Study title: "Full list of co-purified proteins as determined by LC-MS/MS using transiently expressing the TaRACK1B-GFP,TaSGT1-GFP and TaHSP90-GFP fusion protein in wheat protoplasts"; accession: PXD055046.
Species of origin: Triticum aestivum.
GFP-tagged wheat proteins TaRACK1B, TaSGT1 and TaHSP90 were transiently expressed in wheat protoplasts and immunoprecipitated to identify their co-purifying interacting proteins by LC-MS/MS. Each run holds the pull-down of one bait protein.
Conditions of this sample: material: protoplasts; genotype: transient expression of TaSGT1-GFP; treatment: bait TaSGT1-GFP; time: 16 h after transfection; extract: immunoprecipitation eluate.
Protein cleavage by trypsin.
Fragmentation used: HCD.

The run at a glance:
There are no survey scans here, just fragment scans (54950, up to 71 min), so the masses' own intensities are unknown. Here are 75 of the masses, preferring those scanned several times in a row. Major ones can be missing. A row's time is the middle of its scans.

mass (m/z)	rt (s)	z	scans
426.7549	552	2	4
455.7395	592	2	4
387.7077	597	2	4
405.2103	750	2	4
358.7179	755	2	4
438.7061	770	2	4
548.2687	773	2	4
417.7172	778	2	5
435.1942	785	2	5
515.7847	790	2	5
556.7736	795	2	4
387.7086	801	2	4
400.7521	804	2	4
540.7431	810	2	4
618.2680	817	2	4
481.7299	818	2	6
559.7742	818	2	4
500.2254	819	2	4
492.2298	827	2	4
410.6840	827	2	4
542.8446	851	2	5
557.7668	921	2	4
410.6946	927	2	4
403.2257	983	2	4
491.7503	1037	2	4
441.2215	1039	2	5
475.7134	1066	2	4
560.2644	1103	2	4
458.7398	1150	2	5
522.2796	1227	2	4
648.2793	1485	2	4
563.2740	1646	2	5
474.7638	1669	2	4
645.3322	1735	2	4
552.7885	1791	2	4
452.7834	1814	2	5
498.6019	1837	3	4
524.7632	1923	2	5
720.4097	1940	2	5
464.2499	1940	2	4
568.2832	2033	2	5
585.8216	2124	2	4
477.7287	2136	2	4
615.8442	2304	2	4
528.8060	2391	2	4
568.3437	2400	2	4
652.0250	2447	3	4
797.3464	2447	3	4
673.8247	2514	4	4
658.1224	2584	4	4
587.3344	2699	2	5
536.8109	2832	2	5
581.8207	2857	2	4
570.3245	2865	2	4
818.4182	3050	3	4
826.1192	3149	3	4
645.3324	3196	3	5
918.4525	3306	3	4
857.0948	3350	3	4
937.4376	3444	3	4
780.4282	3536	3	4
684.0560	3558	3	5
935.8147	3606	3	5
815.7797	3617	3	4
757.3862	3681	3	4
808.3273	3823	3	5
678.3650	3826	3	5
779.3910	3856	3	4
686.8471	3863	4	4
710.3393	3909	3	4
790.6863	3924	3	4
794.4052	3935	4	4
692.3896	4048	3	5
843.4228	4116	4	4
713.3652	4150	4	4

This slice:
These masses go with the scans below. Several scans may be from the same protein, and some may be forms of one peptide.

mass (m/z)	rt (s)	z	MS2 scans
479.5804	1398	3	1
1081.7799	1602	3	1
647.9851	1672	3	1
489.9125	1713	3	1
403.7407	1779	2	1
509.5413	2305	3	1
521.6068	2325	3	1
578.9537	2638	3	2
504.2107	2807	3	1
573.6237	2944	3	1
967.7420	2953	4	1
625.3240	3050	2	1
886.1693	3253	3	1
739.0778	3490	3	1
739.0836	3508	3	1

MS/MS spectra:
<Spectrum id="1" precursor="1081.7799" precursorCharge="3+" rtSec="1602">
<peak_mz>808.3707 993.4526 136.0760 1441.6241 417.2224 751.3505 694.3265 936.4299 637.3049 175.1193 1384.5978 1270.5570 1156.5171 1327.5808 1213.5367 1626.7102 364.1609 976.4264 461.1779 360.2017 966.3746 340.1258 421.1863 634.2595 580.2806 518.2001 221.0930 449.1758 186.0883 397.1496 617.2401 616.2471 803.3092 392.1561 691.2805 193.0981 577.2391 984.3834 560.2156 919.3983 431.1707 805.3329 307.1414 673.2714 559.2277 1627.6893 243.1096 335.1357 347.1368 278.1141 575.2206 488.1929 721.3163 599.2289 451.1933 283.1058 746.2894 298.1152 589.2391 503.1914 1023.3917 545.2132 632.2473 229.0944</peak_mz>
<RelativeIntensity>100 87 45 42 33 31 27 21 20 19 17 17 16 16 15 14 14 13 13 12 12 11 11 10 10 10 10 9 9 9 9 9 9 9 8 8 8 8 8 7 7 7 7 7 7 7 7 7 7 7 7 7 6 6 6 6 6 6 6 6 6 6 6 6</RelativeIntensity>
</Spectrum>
Matched peaks:
175.12: y1 +R
360.20: y3 +GQ
417.22: y4 +G
580.28: y5 +Y
637.30: y6 +G
694.33: y7 +G
751.35: y8 +G
808.37: y9 +G
936.43: y10 +Q
993.45: y11 +G
1156.52: y12 +Y
1213.54: y13 +G
1270.56: y14 +G
1327.58: y15 +G
1384.60: y16 +G
1441.62: y17 +G
721.32: y17^2+
1626.71: y19 +GQ
984.38: b13
919.40: y10-NH3
976.43: y11-NH3
298.12: b5-H2O
461.18: b6-H2O
518.20: b7-H2O
575.22: b8-H2O
632.25: b9-H2O
746.29: b11-H2O
803.31: b12-H2O
966.37: b13-H2O
1023.39: b14-H2O
186.09: internal GQ
193.10: internal GY-CO
221.09: internal GY
229.09: internal GGGG
243.11: internal GGQ
278.11: internal GGY
335.14: internal GGYG
136.08: Imm-Y
First choice: GGSGGYGGGGGGYGGQGGGGYGQGGGGGYGQGGGGYGGQR
Confidence: highly likely, 90%
Protein: RRM domain-containing protein (LOC123119132, A0A3B6MJX3)

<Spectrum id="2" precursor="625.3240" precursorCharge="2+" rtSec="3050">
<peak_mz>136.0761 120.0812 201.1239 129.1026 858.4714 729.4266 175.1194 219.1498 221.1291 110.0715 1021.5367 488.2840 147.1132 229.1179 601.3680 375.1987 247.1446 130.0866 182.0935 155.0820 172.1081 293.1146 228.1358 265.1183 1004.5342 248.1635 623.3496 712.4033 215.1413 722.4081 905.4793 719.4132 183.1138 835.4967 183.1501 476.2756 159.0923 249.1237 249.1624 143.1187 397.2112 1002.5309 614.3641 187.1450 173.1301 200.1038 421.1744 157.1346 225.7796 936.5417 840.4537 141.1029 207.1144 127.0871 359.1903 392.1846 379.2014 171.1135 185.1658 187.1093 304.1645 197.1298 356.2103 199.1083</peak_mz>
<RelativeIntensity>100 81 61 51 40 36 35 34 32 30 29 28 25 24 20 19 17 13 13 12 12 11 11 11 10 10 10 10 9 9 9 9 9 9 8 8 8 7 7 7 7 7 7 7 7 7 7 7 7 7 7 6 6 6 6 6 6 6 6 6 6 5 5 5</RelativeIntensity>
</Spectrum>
Matched peaks:
175.12: y1 +R
304.16: y2 +E
375.20: y3 +A
488.28: y4 +I
601.37: y5 +I
729.43: y6 +Q
858.47: y7 +E
1021.54: y8 +Y
229.12: b2 +DL
392.18: b3 +Y
712.40: y6-NH3
356.21: y6-H2O^2+
840.45: y7-H2O
201.12: a2
265.12: internal YE-CO
293.11: internal YE
421.17: internal YEQ
136.08: Imm-Y
First choice: DLYEQIIAER
Confidence: almost certain, 99%
Protein: Phosphoribulokinase, chloroplastic (P26302)
Another precursor seems to contribute: QALTLVFVETK (2+), giving y1 147.11, b2 200.10, y2 248.16, y4 476.28, y6 722.41, y7 835.50, y8 936.54

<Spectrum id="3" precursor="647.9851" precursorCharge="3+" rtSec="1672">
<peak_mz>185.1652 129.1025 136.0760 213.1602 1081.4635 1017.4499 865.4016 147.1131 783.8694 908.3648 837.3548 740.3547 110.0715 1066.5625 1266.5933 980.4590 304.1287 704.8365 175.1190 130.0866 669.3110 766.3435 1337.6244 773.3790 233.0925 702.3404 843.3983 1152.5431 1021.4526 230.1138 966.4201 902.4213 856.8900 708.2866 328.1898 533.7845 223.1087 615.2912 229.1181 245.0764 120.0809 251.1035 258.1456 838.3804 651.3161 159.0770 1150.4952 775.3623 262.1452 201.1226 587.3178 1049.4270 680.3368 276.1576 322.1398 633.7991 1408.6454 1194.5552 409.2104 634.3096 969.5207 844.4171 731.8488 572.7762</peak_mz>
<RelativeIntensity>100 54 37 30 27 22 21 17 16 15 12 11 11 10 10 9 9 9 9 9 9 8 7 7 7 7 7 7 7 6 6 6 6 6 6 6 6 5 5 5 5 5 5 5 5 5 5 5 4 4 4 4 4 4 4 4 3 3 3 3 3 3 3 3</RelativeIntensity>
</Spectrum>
Matched peaks:
147.11: y1 +K
409.21: y3 +FD
680.34: y5 +RD
843.40: y6 +Y
980.46: y7 +H
1152.54: y9 +AT
1266.59: y10 +N
633.80: y10^2+
1337.62: y11 +A
669.31: y11^2+
704.84: y12^2+ +A
740.35: y13^2+ +A
783.87: y14^2+ +S
865.40: y15^2+ +Y
213.16: b2 +LV
129.10: y1-H2O
130.09: y1-NH3
775.36: y14-NH3^2+
856.89: y15-NH3^2+
587.32: b6-H2O
773.38: b8-NH3
844.42: b9-NH3
185.17: a2
159.08: internal SA
223.11: internal YS-CO
230.11: internal SAA
233.09: internal YS-H2O
251.10: internal YS
304.13: internal YSA-H2O
322.14: internal YSA
110.07: Imm-H
120.08: Imm-F
136.08: Imm-Y
First choice: LVYSAAANATHYRDFDK
Confidence: almost certain, 99%
Protein: Large ribosomal subunit protein uL22c (rpl22, Q95H48)

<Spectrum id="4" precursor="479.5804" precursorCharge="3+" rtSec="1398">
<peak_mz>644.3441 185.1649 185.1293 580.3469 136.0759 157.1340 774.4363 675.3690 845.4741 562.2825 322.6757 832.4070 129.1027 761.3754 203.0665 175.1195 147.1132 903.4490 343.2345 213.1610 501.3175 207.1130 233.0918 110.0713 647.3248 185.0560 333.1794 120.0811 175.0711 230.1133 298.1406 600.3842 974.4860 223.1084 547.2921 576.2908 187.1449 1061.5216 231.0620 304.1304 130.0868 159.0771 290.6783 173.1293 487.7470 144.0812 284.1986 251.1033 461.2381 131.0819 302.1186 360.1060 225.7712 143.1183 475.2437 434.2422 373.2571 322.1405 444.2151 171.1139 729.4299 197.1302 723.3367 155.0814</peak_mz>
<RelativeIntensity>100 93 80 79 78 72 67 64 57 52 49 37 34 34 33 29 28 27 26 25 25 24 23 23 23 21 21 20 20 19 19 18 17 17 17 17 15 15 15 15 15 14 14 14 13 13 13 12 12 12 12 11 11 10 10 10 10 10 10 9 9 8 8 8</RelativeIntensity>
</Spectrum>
Compared with scan 3, this peptide measures about 505.21 Da lighter. The peaks in common include scan 3's b2. Shifted by that mass: that scan's y5 to 175.12 (y1 here), y7 to 475.24 (y3 here), y9 to 647.32 (y5 here), y10 to 761.38 (y6 here), y11 to 832.41 (y7 here).
Matched peaks:
175.12: y1 +R
475.24: y3 +HY
576.29: y4 +T
647.32: y5 +A
761.38: y6 +N
832.41: y7 +A
903.45: y8 +A
974.49: y9 +A
487.75: y9^2+
1061.52: y10 +S
213.16: b2 +LV
185.16: a2
230.11: internal SAA
304.13: internal YSA-H2O
322.14: internal YSA
110.07: Imm-H
136.08: Imm-Y
First choice: LVYSAAANATHYR
Confidence: almost certain, 99%
Protein: Large ribosomal subunit protein uL22c (rpl22, Q95H48)

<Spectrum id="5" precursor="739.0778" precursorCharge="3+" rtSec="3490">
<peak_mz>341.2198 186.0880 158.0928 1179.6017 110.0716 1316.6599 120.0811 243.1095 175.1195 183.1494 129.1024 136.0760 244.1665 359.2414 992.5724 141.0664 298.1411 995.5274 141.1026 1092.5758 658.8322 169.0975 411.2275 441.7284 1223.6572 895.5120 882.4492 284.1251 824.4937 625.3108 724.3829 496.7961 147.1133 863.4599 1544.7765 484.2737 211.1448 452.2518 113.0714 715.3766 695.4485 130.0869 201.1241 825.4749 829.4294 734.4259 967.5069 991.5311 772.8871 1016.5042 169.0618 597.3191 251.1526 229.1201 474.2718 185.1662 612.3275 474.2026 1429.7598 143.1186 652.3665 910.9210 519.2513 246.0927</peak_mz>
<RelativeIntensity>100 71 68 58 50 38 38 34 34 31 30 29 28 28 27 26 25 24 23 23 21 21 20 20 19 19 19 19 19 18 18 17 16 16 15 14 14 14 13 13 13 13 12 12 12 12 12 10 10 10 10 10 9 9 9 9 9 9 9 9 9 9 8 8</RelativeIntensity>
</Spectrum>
Matched peaks:
147.11: y1 +K
244.17: y2 +P
341.22: y3 +P
695.45: y6 +LIQ
824.49: y7 +E
992.57: y9 +PA
496.80: y9^2+
211.14: b2 +PI
625.31: b5 +YNH
724.38: b6 +V
882.45: b8 +TG
441.73: b8^2+
995.53: b9 +L
1223.66: b11 +LD
612.33: b11^2+
129.10: y1-H2O
130.09: y1-NH3
452.25: y4-NH3
183.15: a2
597.32: a5
284.13: internal DPA
298.14: internal PAE
411.23: internal PAEL
652.37: internal PAELIQ
110.07: Imm-H
136.08: Imm-Y
First choice: PIYNHVTGLLDPAELIQPPK
Confidence: almost certain, 99%
Protein: Phosphoribulokinase, chloroplastic (P26302)

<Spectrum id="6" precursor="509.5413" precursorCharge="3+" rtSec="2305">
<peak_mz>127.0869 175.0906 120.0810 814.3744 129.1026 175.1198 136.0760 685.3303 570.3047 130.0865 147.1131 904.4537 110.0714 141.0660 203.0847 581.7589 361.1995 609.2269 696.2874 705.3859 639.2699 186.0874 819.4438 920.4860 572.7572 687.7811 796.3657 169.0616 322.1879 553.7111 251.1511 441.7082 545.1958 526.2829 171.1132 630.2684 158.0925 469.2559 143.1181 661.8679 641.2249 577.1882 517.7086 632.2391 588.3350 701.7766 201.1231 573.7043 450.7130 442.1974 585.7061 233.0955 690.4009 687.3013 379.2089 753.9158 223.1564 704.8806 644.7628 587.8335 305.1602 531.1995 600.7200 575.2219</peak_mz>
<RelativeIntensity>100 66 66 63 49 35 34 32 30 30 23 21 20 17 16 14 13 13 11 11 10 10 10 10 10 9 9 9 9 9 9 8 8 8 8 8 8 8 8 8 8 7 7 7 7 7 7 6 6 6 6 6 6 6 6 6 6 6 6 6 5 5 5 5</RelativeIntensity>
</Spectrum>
Matched peaks:
147.11: y1 +K
186.09: b2 +AN
129.10: y1-H2O
130.09: y1-NH3
169.06: b2-NH3
545.20: b5-H2O
158.09: a2
120.08: Imm-F
136.08: Imm-Y
First choice: ANDFDLM(+15.99)YEQVK with a calcium ion in place of two protons (+37.947 Da); the site is not settled
Confidence: less likely, 25%
Other candidates: something unlisted (more likely than not, 75%)
Protein: Phosphoribulokinase, chloroplastic (P26302), if the peptide is right

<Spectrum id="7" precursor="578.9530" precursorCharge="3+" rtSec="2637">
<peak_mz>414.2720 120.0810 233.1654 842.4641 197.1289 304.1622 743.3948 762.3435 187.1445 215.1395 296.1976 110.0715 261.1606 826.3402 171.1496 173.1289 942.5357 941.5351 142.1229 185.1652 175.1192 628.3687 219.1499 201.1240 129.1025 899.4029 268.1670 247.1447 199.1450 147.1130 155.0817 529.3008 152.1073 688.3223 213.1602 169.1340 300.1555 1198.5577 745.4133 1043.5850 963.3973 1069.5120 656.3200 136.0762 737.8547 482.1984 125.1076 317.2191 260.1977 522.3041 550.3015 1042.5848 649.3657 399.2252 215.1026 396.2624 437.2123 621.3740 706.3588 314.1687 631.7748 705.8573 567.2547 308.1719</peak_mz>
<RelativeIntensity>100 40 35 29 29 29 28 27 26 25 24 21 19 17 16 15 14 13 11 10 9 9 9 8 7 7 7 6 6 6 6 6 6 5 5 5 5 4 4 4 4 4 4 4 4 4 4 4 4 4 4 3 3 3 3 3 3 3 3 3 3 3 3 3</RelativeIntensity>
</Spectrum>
Matched peaks:
175.12: y1 +R
304.16: y2 +E
826.34: y6
963.40: y7 +H
482.20: y7^2+
567.25: y9^2+ +GL
631.77: y10^2+ +E
688.32: y11^2+ +I
737.85: y12^2+ +V
261.16: b2 +IF
762.34: y6-CH4SO
899.40: y7-CH4SO
1069.51: y9-CH4SO
1198.56: y10-CH4SO
656.32: y11-CH4SO^2+
705.86: y12-CH4SO^2+
233.17: a2
300.16: internal IEG
308.17: internal GLH
399.23: internal VIEG
437.21: internal EGLH
110.07: Imm-H
120.08: Imm-F
136.08: Imm-Y
706.36: y12-CH4SO^2+ iso1
First choice: IFVIEGLHPM(+15.99)YDER
Confidence: almost certain, 99%
Protein: Phosphoribulokinase, chloroplastic (P26302)
Another precursor seems to contribute: LTVVDVDPGLK (2+), giving y1 147.11, b2 215.14, y2 260.20, y3 317.22, y4 414.27, y5 529.30, y6 628.37, y7 743.39, y8 842.46, y9 941.54, y10 1042.58

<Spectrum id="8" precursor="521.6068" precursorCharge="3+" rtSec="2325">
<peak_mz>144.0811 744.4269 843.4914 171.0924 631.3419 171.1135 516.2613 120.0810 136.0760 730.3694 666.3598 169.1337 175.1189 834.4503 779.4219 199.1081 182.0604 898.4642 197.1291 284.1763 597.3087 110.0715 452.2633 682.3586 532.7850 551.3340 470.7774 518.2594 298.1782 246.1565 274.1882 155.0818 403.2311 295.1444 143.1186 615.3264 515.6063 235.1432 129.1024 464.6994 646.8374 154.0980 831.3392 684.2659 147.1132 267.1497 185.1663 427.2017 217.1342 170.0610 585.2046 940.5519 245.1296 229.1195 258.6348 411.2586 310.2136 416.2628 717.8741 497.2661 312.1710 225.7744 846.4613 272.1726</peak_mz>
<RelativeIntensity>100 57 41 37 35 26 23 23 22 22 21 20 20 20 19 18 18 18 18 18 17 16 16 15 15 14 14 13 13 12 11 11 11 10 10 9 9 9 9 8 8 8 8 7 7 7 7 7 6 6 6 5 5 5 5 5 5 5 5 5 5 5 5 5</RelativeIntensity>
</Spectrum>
Matched peaks:
175.12: y1 +R
272.17: y2 +P
846.46: y7
497.27: y8^2+ +F
532.79: y9^2+ +A
597.31: y10^2+ +E
646.84: y11^2+ +V
682.36: y12^2+ +A
717.87: y13^2+ +A
515.61: precursor-H2O^3+
120.08: Imm-F
First choice: QAAVEAFFAAERPR
Confidence: highly likely, 90%
Protein: GDP-L-fucose synthase (LOC123166052, A0A3B6SS76)

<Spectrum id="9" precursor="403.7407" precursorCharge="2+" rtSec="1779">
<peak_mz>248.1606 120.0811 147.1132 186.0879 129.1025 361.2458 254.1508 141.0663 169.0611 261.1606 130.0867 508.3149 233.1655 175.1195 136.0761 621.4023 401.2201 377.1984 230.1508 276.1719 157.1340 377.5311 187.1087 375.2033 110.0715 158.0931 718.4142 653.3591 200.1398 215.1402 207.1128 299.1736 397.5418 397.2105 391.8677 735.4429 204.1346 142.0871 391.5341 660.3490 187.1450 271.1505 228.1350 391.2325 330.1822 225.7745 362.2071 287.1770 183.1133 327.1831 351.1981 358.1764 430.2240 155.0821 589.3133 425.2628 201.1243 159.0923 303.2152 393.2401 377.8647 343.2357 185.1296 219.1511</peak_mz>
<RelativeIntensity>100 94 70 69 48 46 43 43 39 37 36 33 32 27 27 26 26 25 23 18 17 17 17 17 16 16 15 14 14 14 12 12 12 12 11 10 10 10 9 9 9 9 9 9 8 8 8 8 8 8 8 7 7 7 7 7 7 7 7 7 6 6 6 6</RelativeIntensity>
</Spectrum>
Matched peaks:
147.11: y1 +K
248.16: y2 +T
361.25: y3 +I
508.31: y4 +F
621.40: y5 +L
735.44: y6 +N
186.09: b2 +AN
299.17: b3 +L
129.10: y1-H2O
130.09: y1-NH3
230.15: y2-H2O
343.24: y3-H2O
718.41: y6-NH3
169.06: b2-NH3
158.09: a2
187.15: internal IT-CO
200.14: internal NL-CO
215.14: internal IT
228.14: internal NL
233.17: internal LF-CO
261.16: internal LF
362.21: internal FIT
375.20: internal NLF
120.08: Imm-F
First choice: ANLFITK
Confidence: almost certain, 99%
Protein: Large ribosomal subunit protein uL22c (rpl22, Q95H48)

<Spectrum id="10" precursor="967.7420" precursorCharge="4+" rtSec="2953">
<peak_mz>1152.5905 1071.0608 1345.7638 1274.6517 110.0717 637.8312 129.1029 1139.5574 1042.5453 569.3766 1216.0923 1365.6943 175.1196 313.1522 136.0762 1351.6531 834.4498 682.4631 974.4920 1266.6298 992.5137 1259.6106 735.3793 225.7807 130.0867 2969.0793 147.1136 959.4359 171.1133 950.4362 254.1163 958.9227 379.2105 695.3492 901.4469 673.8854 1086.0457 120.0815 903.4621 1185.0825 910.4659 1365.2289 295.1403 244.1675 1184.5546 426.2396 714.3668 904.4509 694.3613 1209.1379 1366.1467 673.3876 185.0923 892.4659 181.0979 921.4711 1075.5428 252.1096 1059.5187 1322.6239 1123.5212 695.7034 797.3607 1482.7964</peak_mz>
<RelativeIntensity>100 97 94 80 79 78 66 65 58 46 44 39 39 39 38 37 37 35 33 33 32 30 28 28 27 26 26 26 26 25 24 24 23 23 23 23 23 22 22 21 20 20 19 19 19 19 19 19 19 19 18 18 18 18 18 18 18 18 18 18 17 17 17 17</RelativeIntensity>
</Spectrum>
Matched peaks:
175.12: y1 +R
569.38: y5
682.46: y6 +L
1345.76: y12
673.39: y12^2+
1482.80: y13 +H
1042.55: y18^2+
695.35: y18^3+
1071.06: y19^2+ +G
714.37: y19^3+
1152.59: y20^2+ +Y
1209.14: y21^2+ +L
910.47: y24^3+ +PTN
379.21: b3 +IQH
735.38: b7
834.45: b8 +V
921.47: b9 +S
992.51: b10 +A
1139.56: b11 +M(+15.99)
903.46: b9-H2O
904.45: b9-NH3
974.49: b10-H2O
1184.55: b22-H2O^2+
1366.15: b25-H2O^2+
171.11: internal GL
295.14: internal PTN-H2O
313.15: internal PTN
426.24: internal PTNL
110.07: Imm-H
120.08: Imm-F
136.08: Imm-Y
673.89: y12^2+ iso1
First choice: IQHGLDAVSAM(+15.99)PTNLYGPQDNFHPENSHVLPALIR
Confidence: highly likely, 90%
Protein: GDP-L-fucose synthase (LOC123166052, A0A3B6SS76)

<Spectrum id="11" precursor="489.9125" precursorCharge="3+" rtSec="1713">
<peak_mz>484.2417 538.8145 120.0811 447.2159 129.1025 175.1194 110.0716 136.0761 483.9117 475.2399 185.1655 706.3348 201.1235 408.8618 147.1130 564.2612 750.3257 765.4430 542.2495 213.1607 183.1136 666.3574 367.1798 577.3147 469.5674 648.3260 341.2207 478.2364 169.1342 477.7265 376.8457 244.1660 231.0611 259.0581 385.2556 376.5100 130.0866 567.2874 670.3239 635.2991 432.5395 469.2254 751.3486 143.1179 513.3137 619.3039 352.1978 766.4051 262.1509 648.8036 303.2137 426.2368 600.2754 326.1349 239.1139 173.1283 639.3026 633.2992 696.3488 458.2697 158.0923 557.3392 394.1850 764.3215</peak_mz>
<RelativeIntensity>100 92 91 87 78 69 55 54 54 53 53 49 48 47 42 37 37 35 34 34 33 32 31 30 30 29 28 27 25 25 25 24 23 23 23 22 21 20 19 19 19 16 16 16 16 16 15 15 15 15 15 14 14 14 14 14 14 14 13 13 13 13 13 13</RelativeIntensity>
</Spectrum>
Matched peaks:
147.11: y1 +K
244.17: y2 +P
341.22: y3 +P
764.32: y8
458.27: b4
557.34: b5 +V
564.26: b11^2+
129.10: y1-H2O
130.09: y1-NH3
483.91: precursor-H2O^3+
484.24: precursor-NH3^3+
120.08: Imm-F
First choice: RLTSVFGGAAEPPK with a calcium ion in place of two protons (+37.947 Da) (unlocalised)
Confidence: about even, 40%
Other candidates: something unlisted (about even, 60%)
Protein: Phosphoribulokinase, chloroplastic (P26302), if the peptide is right

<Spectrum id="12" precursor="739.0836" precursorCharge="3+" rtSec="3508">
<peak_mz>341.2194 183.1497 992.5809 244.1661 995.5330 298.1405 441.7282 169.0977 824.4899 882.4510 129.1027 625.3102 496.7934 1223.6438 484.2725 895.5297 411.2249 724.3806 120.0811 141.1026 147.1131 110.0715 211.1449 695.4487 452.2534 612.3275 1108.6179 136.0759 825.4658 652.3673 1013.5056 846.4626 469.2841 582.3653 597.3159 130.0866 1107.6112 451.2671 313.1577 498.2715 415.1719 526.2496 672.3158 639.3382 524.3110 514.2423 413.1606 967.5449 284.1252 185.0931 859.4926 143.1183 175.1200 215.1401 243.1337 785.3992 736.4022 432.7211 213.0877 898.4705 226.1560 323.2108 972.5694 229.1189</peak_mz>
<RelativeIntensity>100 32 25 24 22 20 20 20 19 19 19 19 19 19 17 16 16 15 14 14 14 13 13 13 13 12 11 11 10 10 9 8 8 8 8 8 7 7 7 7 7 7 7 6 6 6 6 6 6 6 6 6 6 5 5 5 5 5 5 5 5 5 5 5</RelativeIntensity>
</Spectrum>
The same precursor as scan 5 and at about the same time. Recurring here: scan 5's b11^2+, y1, y2, y3, y6, y7, y9 and y9^2+.
Matched peaks:
147.11: y1 +K
244.17: y2 +P
341.22: y3 +P
582.37: y5 +IQ
695.45: y6 +L
824.49: y7 +E
895.53: y8 +A
992.58: y9 +P
496.79: y9^2+
1107.61: y10 +D
211.14: b2 +PI
625.31: b5 +YNH
313.16: b5^2+
724.38: b6 +V
882.45: b8 +TG
441.73: b8^2+
995.53: b9 +L
498.27: b9^2+
1108.62: b10 +L
1223.64: b11 +D
612.33: b11^2+
129.10: y1-H2O
130.09: y1-NH3
226.16: y2-H2O
323.21: y3-H2O
451.27: y4-H2O
452.25: y4-NH3
432.72: b8-H2O^2+
183.15: a2
597.32: a5
967.54: a9
141.10: internal PA-CO
169.10: internal PA
185.09: internal DP-CO
213.09: internal DP
215.14: internal EL-CO
229.12: internal LD
243.13: internal EL
284.13: internal DPA
298.14: internal PAE
411.22: internal PAEL
415.17: internal YNH
514.24: internal YNHV
524.31: internal PAELI
652.37: internal PAELIQ
110.07: Imm-H
136.08: Imm-Y
First choice: PIYNHVTGLLDPAELIQPPK
Confidence: highly likely, 90%
Protein: Phosphoribulokinase, chloroplastic (P26302)

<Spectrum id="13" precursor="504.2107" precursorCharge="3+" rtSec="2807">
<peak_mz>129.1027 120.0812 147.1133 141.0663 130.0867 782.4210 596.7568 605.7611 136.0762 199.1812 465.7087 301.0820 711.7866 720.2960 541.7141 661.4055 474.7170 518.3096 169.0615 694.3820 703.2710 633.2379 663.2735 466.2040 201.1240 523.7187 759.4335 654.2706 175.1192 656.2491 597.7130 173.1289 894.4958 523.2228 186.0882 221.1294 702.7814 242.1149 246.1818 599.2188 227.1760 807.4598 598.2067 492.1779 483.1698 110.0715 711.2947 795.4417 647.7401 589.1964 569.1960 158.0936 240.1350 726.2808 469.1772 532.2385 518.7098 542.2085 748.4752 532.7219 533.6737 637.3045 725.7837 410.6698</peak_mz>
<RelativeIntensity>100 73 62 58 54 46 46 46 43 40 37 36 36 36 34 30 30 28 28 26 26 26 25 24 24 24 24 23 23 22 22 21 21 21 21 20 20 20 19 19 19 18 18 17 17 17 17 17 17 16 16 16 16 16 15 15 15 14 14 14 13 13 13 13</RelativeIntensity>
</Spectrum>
Matched peaks:
147.11: y1 +K
246.18: y2 +V
605.76: y9^2+
663.27: y10^2+ +D
720.30: y11^2+ +N
186.09: b2 +AN
129.10: y1-H2O
130.09: y1-NH3
523.22: y8-H2O^2+
523.72: y8-NH3^2+
596.76: y9-H2O^2+
654.27: y10-H2O^2+
711.29: y11-H2O^2+
711.79: y11-NH3^2+
169.06: b2-NH3
158.09: a2
120.08: Imm-F
136.08: Imm-Y
First choice: ANDFDLMYEQVK + a calcium ion in place of two protons (+37.947 Da) (site open)
Confidence: about even, 40%
Other candidates: something unlisted (about even, 60%)
Protein: Phosphoribulokinase, chloroplastic (P26302), if the peptide is right

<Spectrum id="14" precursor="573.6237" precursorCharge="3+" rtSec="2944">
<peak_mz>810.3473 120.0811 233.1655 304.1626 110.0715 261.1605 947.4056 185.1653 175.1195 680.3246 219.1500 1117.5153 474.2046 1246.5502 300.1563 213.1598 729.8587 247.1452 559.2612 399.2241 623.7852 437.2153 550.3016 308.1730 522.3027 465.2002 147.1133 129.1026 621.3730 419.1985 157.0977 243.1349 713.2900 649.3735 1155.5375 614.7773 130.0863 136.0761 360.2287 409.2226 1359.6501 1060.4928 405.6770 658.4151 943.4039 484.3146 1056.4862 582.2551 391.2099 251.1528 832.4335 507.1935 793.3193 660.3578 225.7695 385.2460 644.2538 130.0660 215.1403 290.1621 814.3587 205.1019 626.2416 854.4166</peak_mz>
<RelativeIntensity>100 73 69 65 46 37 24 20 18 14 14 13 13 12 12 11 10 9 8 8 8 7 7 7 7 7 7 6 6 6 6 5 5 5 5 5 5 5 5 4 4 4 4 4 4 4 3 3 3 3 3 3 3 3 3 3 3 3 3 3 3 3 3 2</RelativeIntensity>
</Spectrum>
Against scan 7, this peptide measures about 15.99 Da lighter. Shared peaks include scan 7's b2, y1 and y2. Moved by the same mass, divided by the ion's charge: scan 7's y6 to 810.35, y7 to 947.41, y7^2+ to 474.20, y9^2+ to 559.26, y10^2+ to 623.79.
Matched peaks:
175.12: y1 +R
304.16: y2 +E
582.26: y4 +YD
713.29: y5 +M
810.35: y6 +P
405.68: y6^2+
947.41: y7 +H
474.20: y7^2+
1060.49: y8 +L
1117.52: y9 +G
559.26: y9^2+
1246.55: y10 +E
623.79: y10^2+
1359.65: y11 +I
680.32: y11^2+
729.86: y12^2+ +V
261.16: b2 +IF
360.23: b3 +V
793.32: y6-NH3
465.20: y7-H2O^2+
614.78: y10-H2O^2+
233.17: a2
185.17: internal VI-CO
213.16: internal VI
215.14: internal IE-CO
219.15: internal FV-CO
243.13: internal IE
247.15: internal FV
251.15: internal LH
300.16: internal IEG
308.17: internal GLH
399.22: internal VIEG
437.22: internal EGLH
507.19: internal PMYD
110.07: Imm-H
120.08: Imm-F
136.08: Imm-Y
First choice: IFVIEGLHPMYDER
Confidence: almost certain, 99%
Protein: Phosphoribulokinase, chloroplastic (P26302)

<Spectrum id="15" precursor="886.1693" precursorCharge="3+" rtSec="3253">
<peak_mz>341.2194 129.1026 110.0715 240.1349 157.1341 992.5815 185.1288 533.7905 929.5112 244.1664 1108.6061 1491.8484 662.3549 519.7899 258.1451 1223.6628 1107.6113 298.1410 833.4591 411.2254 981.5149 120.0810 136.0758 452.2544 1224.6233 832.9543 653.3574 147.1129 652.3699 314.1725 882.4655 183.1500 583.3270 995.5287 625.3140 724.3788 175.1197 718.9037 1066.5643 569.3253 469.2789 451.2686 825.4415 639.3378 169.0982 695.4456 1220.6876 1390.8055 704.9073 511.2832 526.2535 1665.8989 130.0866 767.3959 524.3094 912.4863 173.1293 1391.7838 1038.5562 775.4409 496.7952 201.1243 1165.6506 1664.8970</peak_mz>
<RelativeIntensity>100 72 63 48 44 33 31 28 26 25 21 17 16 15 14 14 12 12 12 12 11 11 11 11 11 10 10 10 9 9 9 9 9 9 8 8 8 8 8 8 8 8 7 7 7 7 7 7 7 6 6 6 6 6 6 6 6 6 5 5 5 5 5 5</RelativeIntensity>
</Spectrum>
Against scan 12, this peptide measures about 441.26 Da heavier. The peaks in common include scan 12's y1, y2, y3, y6, y9, y9^2+ and y10. Moved by the same mass, divided by the ion's charge: that scan's b5 to 1066.56 (b9 here), b5^2+ to 533.79 (b9^2+ here), b6 to 1165.65 (b10 here), b8^2+ to 662.35 (b12^2+ here), b9^2+ to 718.90 (b13^2+ here).
Matched peaks:
147.11: y1 +K
244.17: y2 +P
341.22: y3 +P
469.28: y4 +Q
695.45: y6 +LI
992.58: y9 +PAE
496.80: y9^2+
1107.61: y10 +D
1220.69: y11 +L
1390.81: y13 +GL
1491.85: y14 +T
185.13: b2 +AI
314.17: b3 +E
929.51: b8
1066.56: b9 +H
533.79: b9^2+
1165.65: b10 +V
583.33: b10^2+
662.35: b12^2+ +TG
718.90: b13^2+ +L
775.44: b14^2+ +L
1664.90: b15 +D
832.95: b15^2+
981.51: b18^2+ +PAE
129.10: y1-H2O
130.09: y1-NH3
451.27: y4-H2O
452.25: y4-NH3
912.49: b8-NH3
653.36: b12-H2O^2+
157.13: a2
169.10: internal PA
173.13: internal VT-CO
201.12: internal VT
240.13: internal EK-H2O
258.15: internal EK
298.14: internal PAE
411.23: internal PAEL
524.31: internal PAELI
625.31: internal PIYNH
652.37: internal PAELIQ
724.38: internal PIYNHV
110.07: Imm-H
136.08: Imm-Y
833.46: b15^2+ iso1
1665.90: b15 iso1
First choice: AIEKPIYNHVTGLLDPAELIQPPK
Confidence: highly likely, 90%
Protein: Phosphoribulokinase, chloroplastic (P26302)

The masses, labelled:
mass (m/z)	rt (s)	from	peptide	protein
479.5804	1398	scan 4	LVYSAAANATHYR	rpl22
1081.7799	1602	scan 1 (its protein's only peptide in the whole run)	GGSGGYGGGGGGYGGQGGGGYGQGGGGGYGQGGGGYGGQR	RRM domain-containing protein (A0A3B6MJX3) (rests on one peptide)
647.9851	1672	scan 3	LVYSAAANATHYRDFDK	rpl22
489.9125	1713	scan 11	RLTSVFGGAAEPPK plus a calcium ion in place of two protons (+37.947 Da), site not determined (only a guess)	Phosphoribulokinase, chloroplastic (P26302), if the peptide is right
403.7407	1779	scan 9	ANLFITK	rpl22
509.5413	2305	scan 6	ANDFDLM(+15.99)YEQVK plus a calcium ion in place of two protons (+37.947 Da), site not determined (only a guess)	Phosphoribulokinase, chloroplastic (P26302), if the peptide is right
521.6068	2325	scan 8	QAAVEAFFAAERPR	GDP-L-fucose synthase (A0A3B6SS76)
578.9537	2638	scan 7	IFVIEGLHPM(+15.99)YDER	Phosphoribulokinase, chloroplastic (P26302)
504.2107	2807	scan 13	ANDFDLMYEQVK + a calcium ion in place of two protons (+37.947 Da) (site open) (only a guess)	Phosphoribulokinase, chloroplastic (P26302), if the peptide is right
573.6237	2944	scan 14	IFVIEGLHPMYDER	Phosphoribulokinase, chloroplastic (P26302)
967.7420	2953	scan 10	IQHGLDAVSAM(+15.99)PTNLYGPQDNFHPENSHVLPALIR	GDP-L-fucose synthase (A0A3B6SS76)
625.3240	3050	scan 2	DLYEQIIAER	Phosphoribulokinase, chloroplastic (P26302)
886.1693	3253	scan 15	AIEKPIYNHVTGLLDPAELIQPPK	Phosphoribulokinase, chloroplastic (P26302)
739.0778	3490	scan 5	PIYNHVTGLLDPAELIQPPK	Phosphoribulokinase, chloroplastic (P26302)
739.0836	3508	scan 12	PIYNHVTGLLDPAELIQPPK	Phosphoribulokinase, chloroplastic (P26302)

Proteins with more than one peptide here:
- Scans 2, 5, 7, 12, 14 and 15: 4 peptides of Phosphoribulokinase, chloroplastic (P26302). These scans cover residues 150-187 and 385-394 of its 404 residues. Scans 6, 11 and 13 may belong here too.
- Scans 3, 4 and 9: 3 peptides of Large ribosomal subunit protein uL22c (rpl22, Q95H48). These scans cover residues 85-108 of its 148 residues.
- Scans 8 and 10: 2 peptides of GDP-L-fucose synthase (LOC123166052, A0A3B6SS76). These scans cover residues 59-72 and 168-202 of its 328 residues.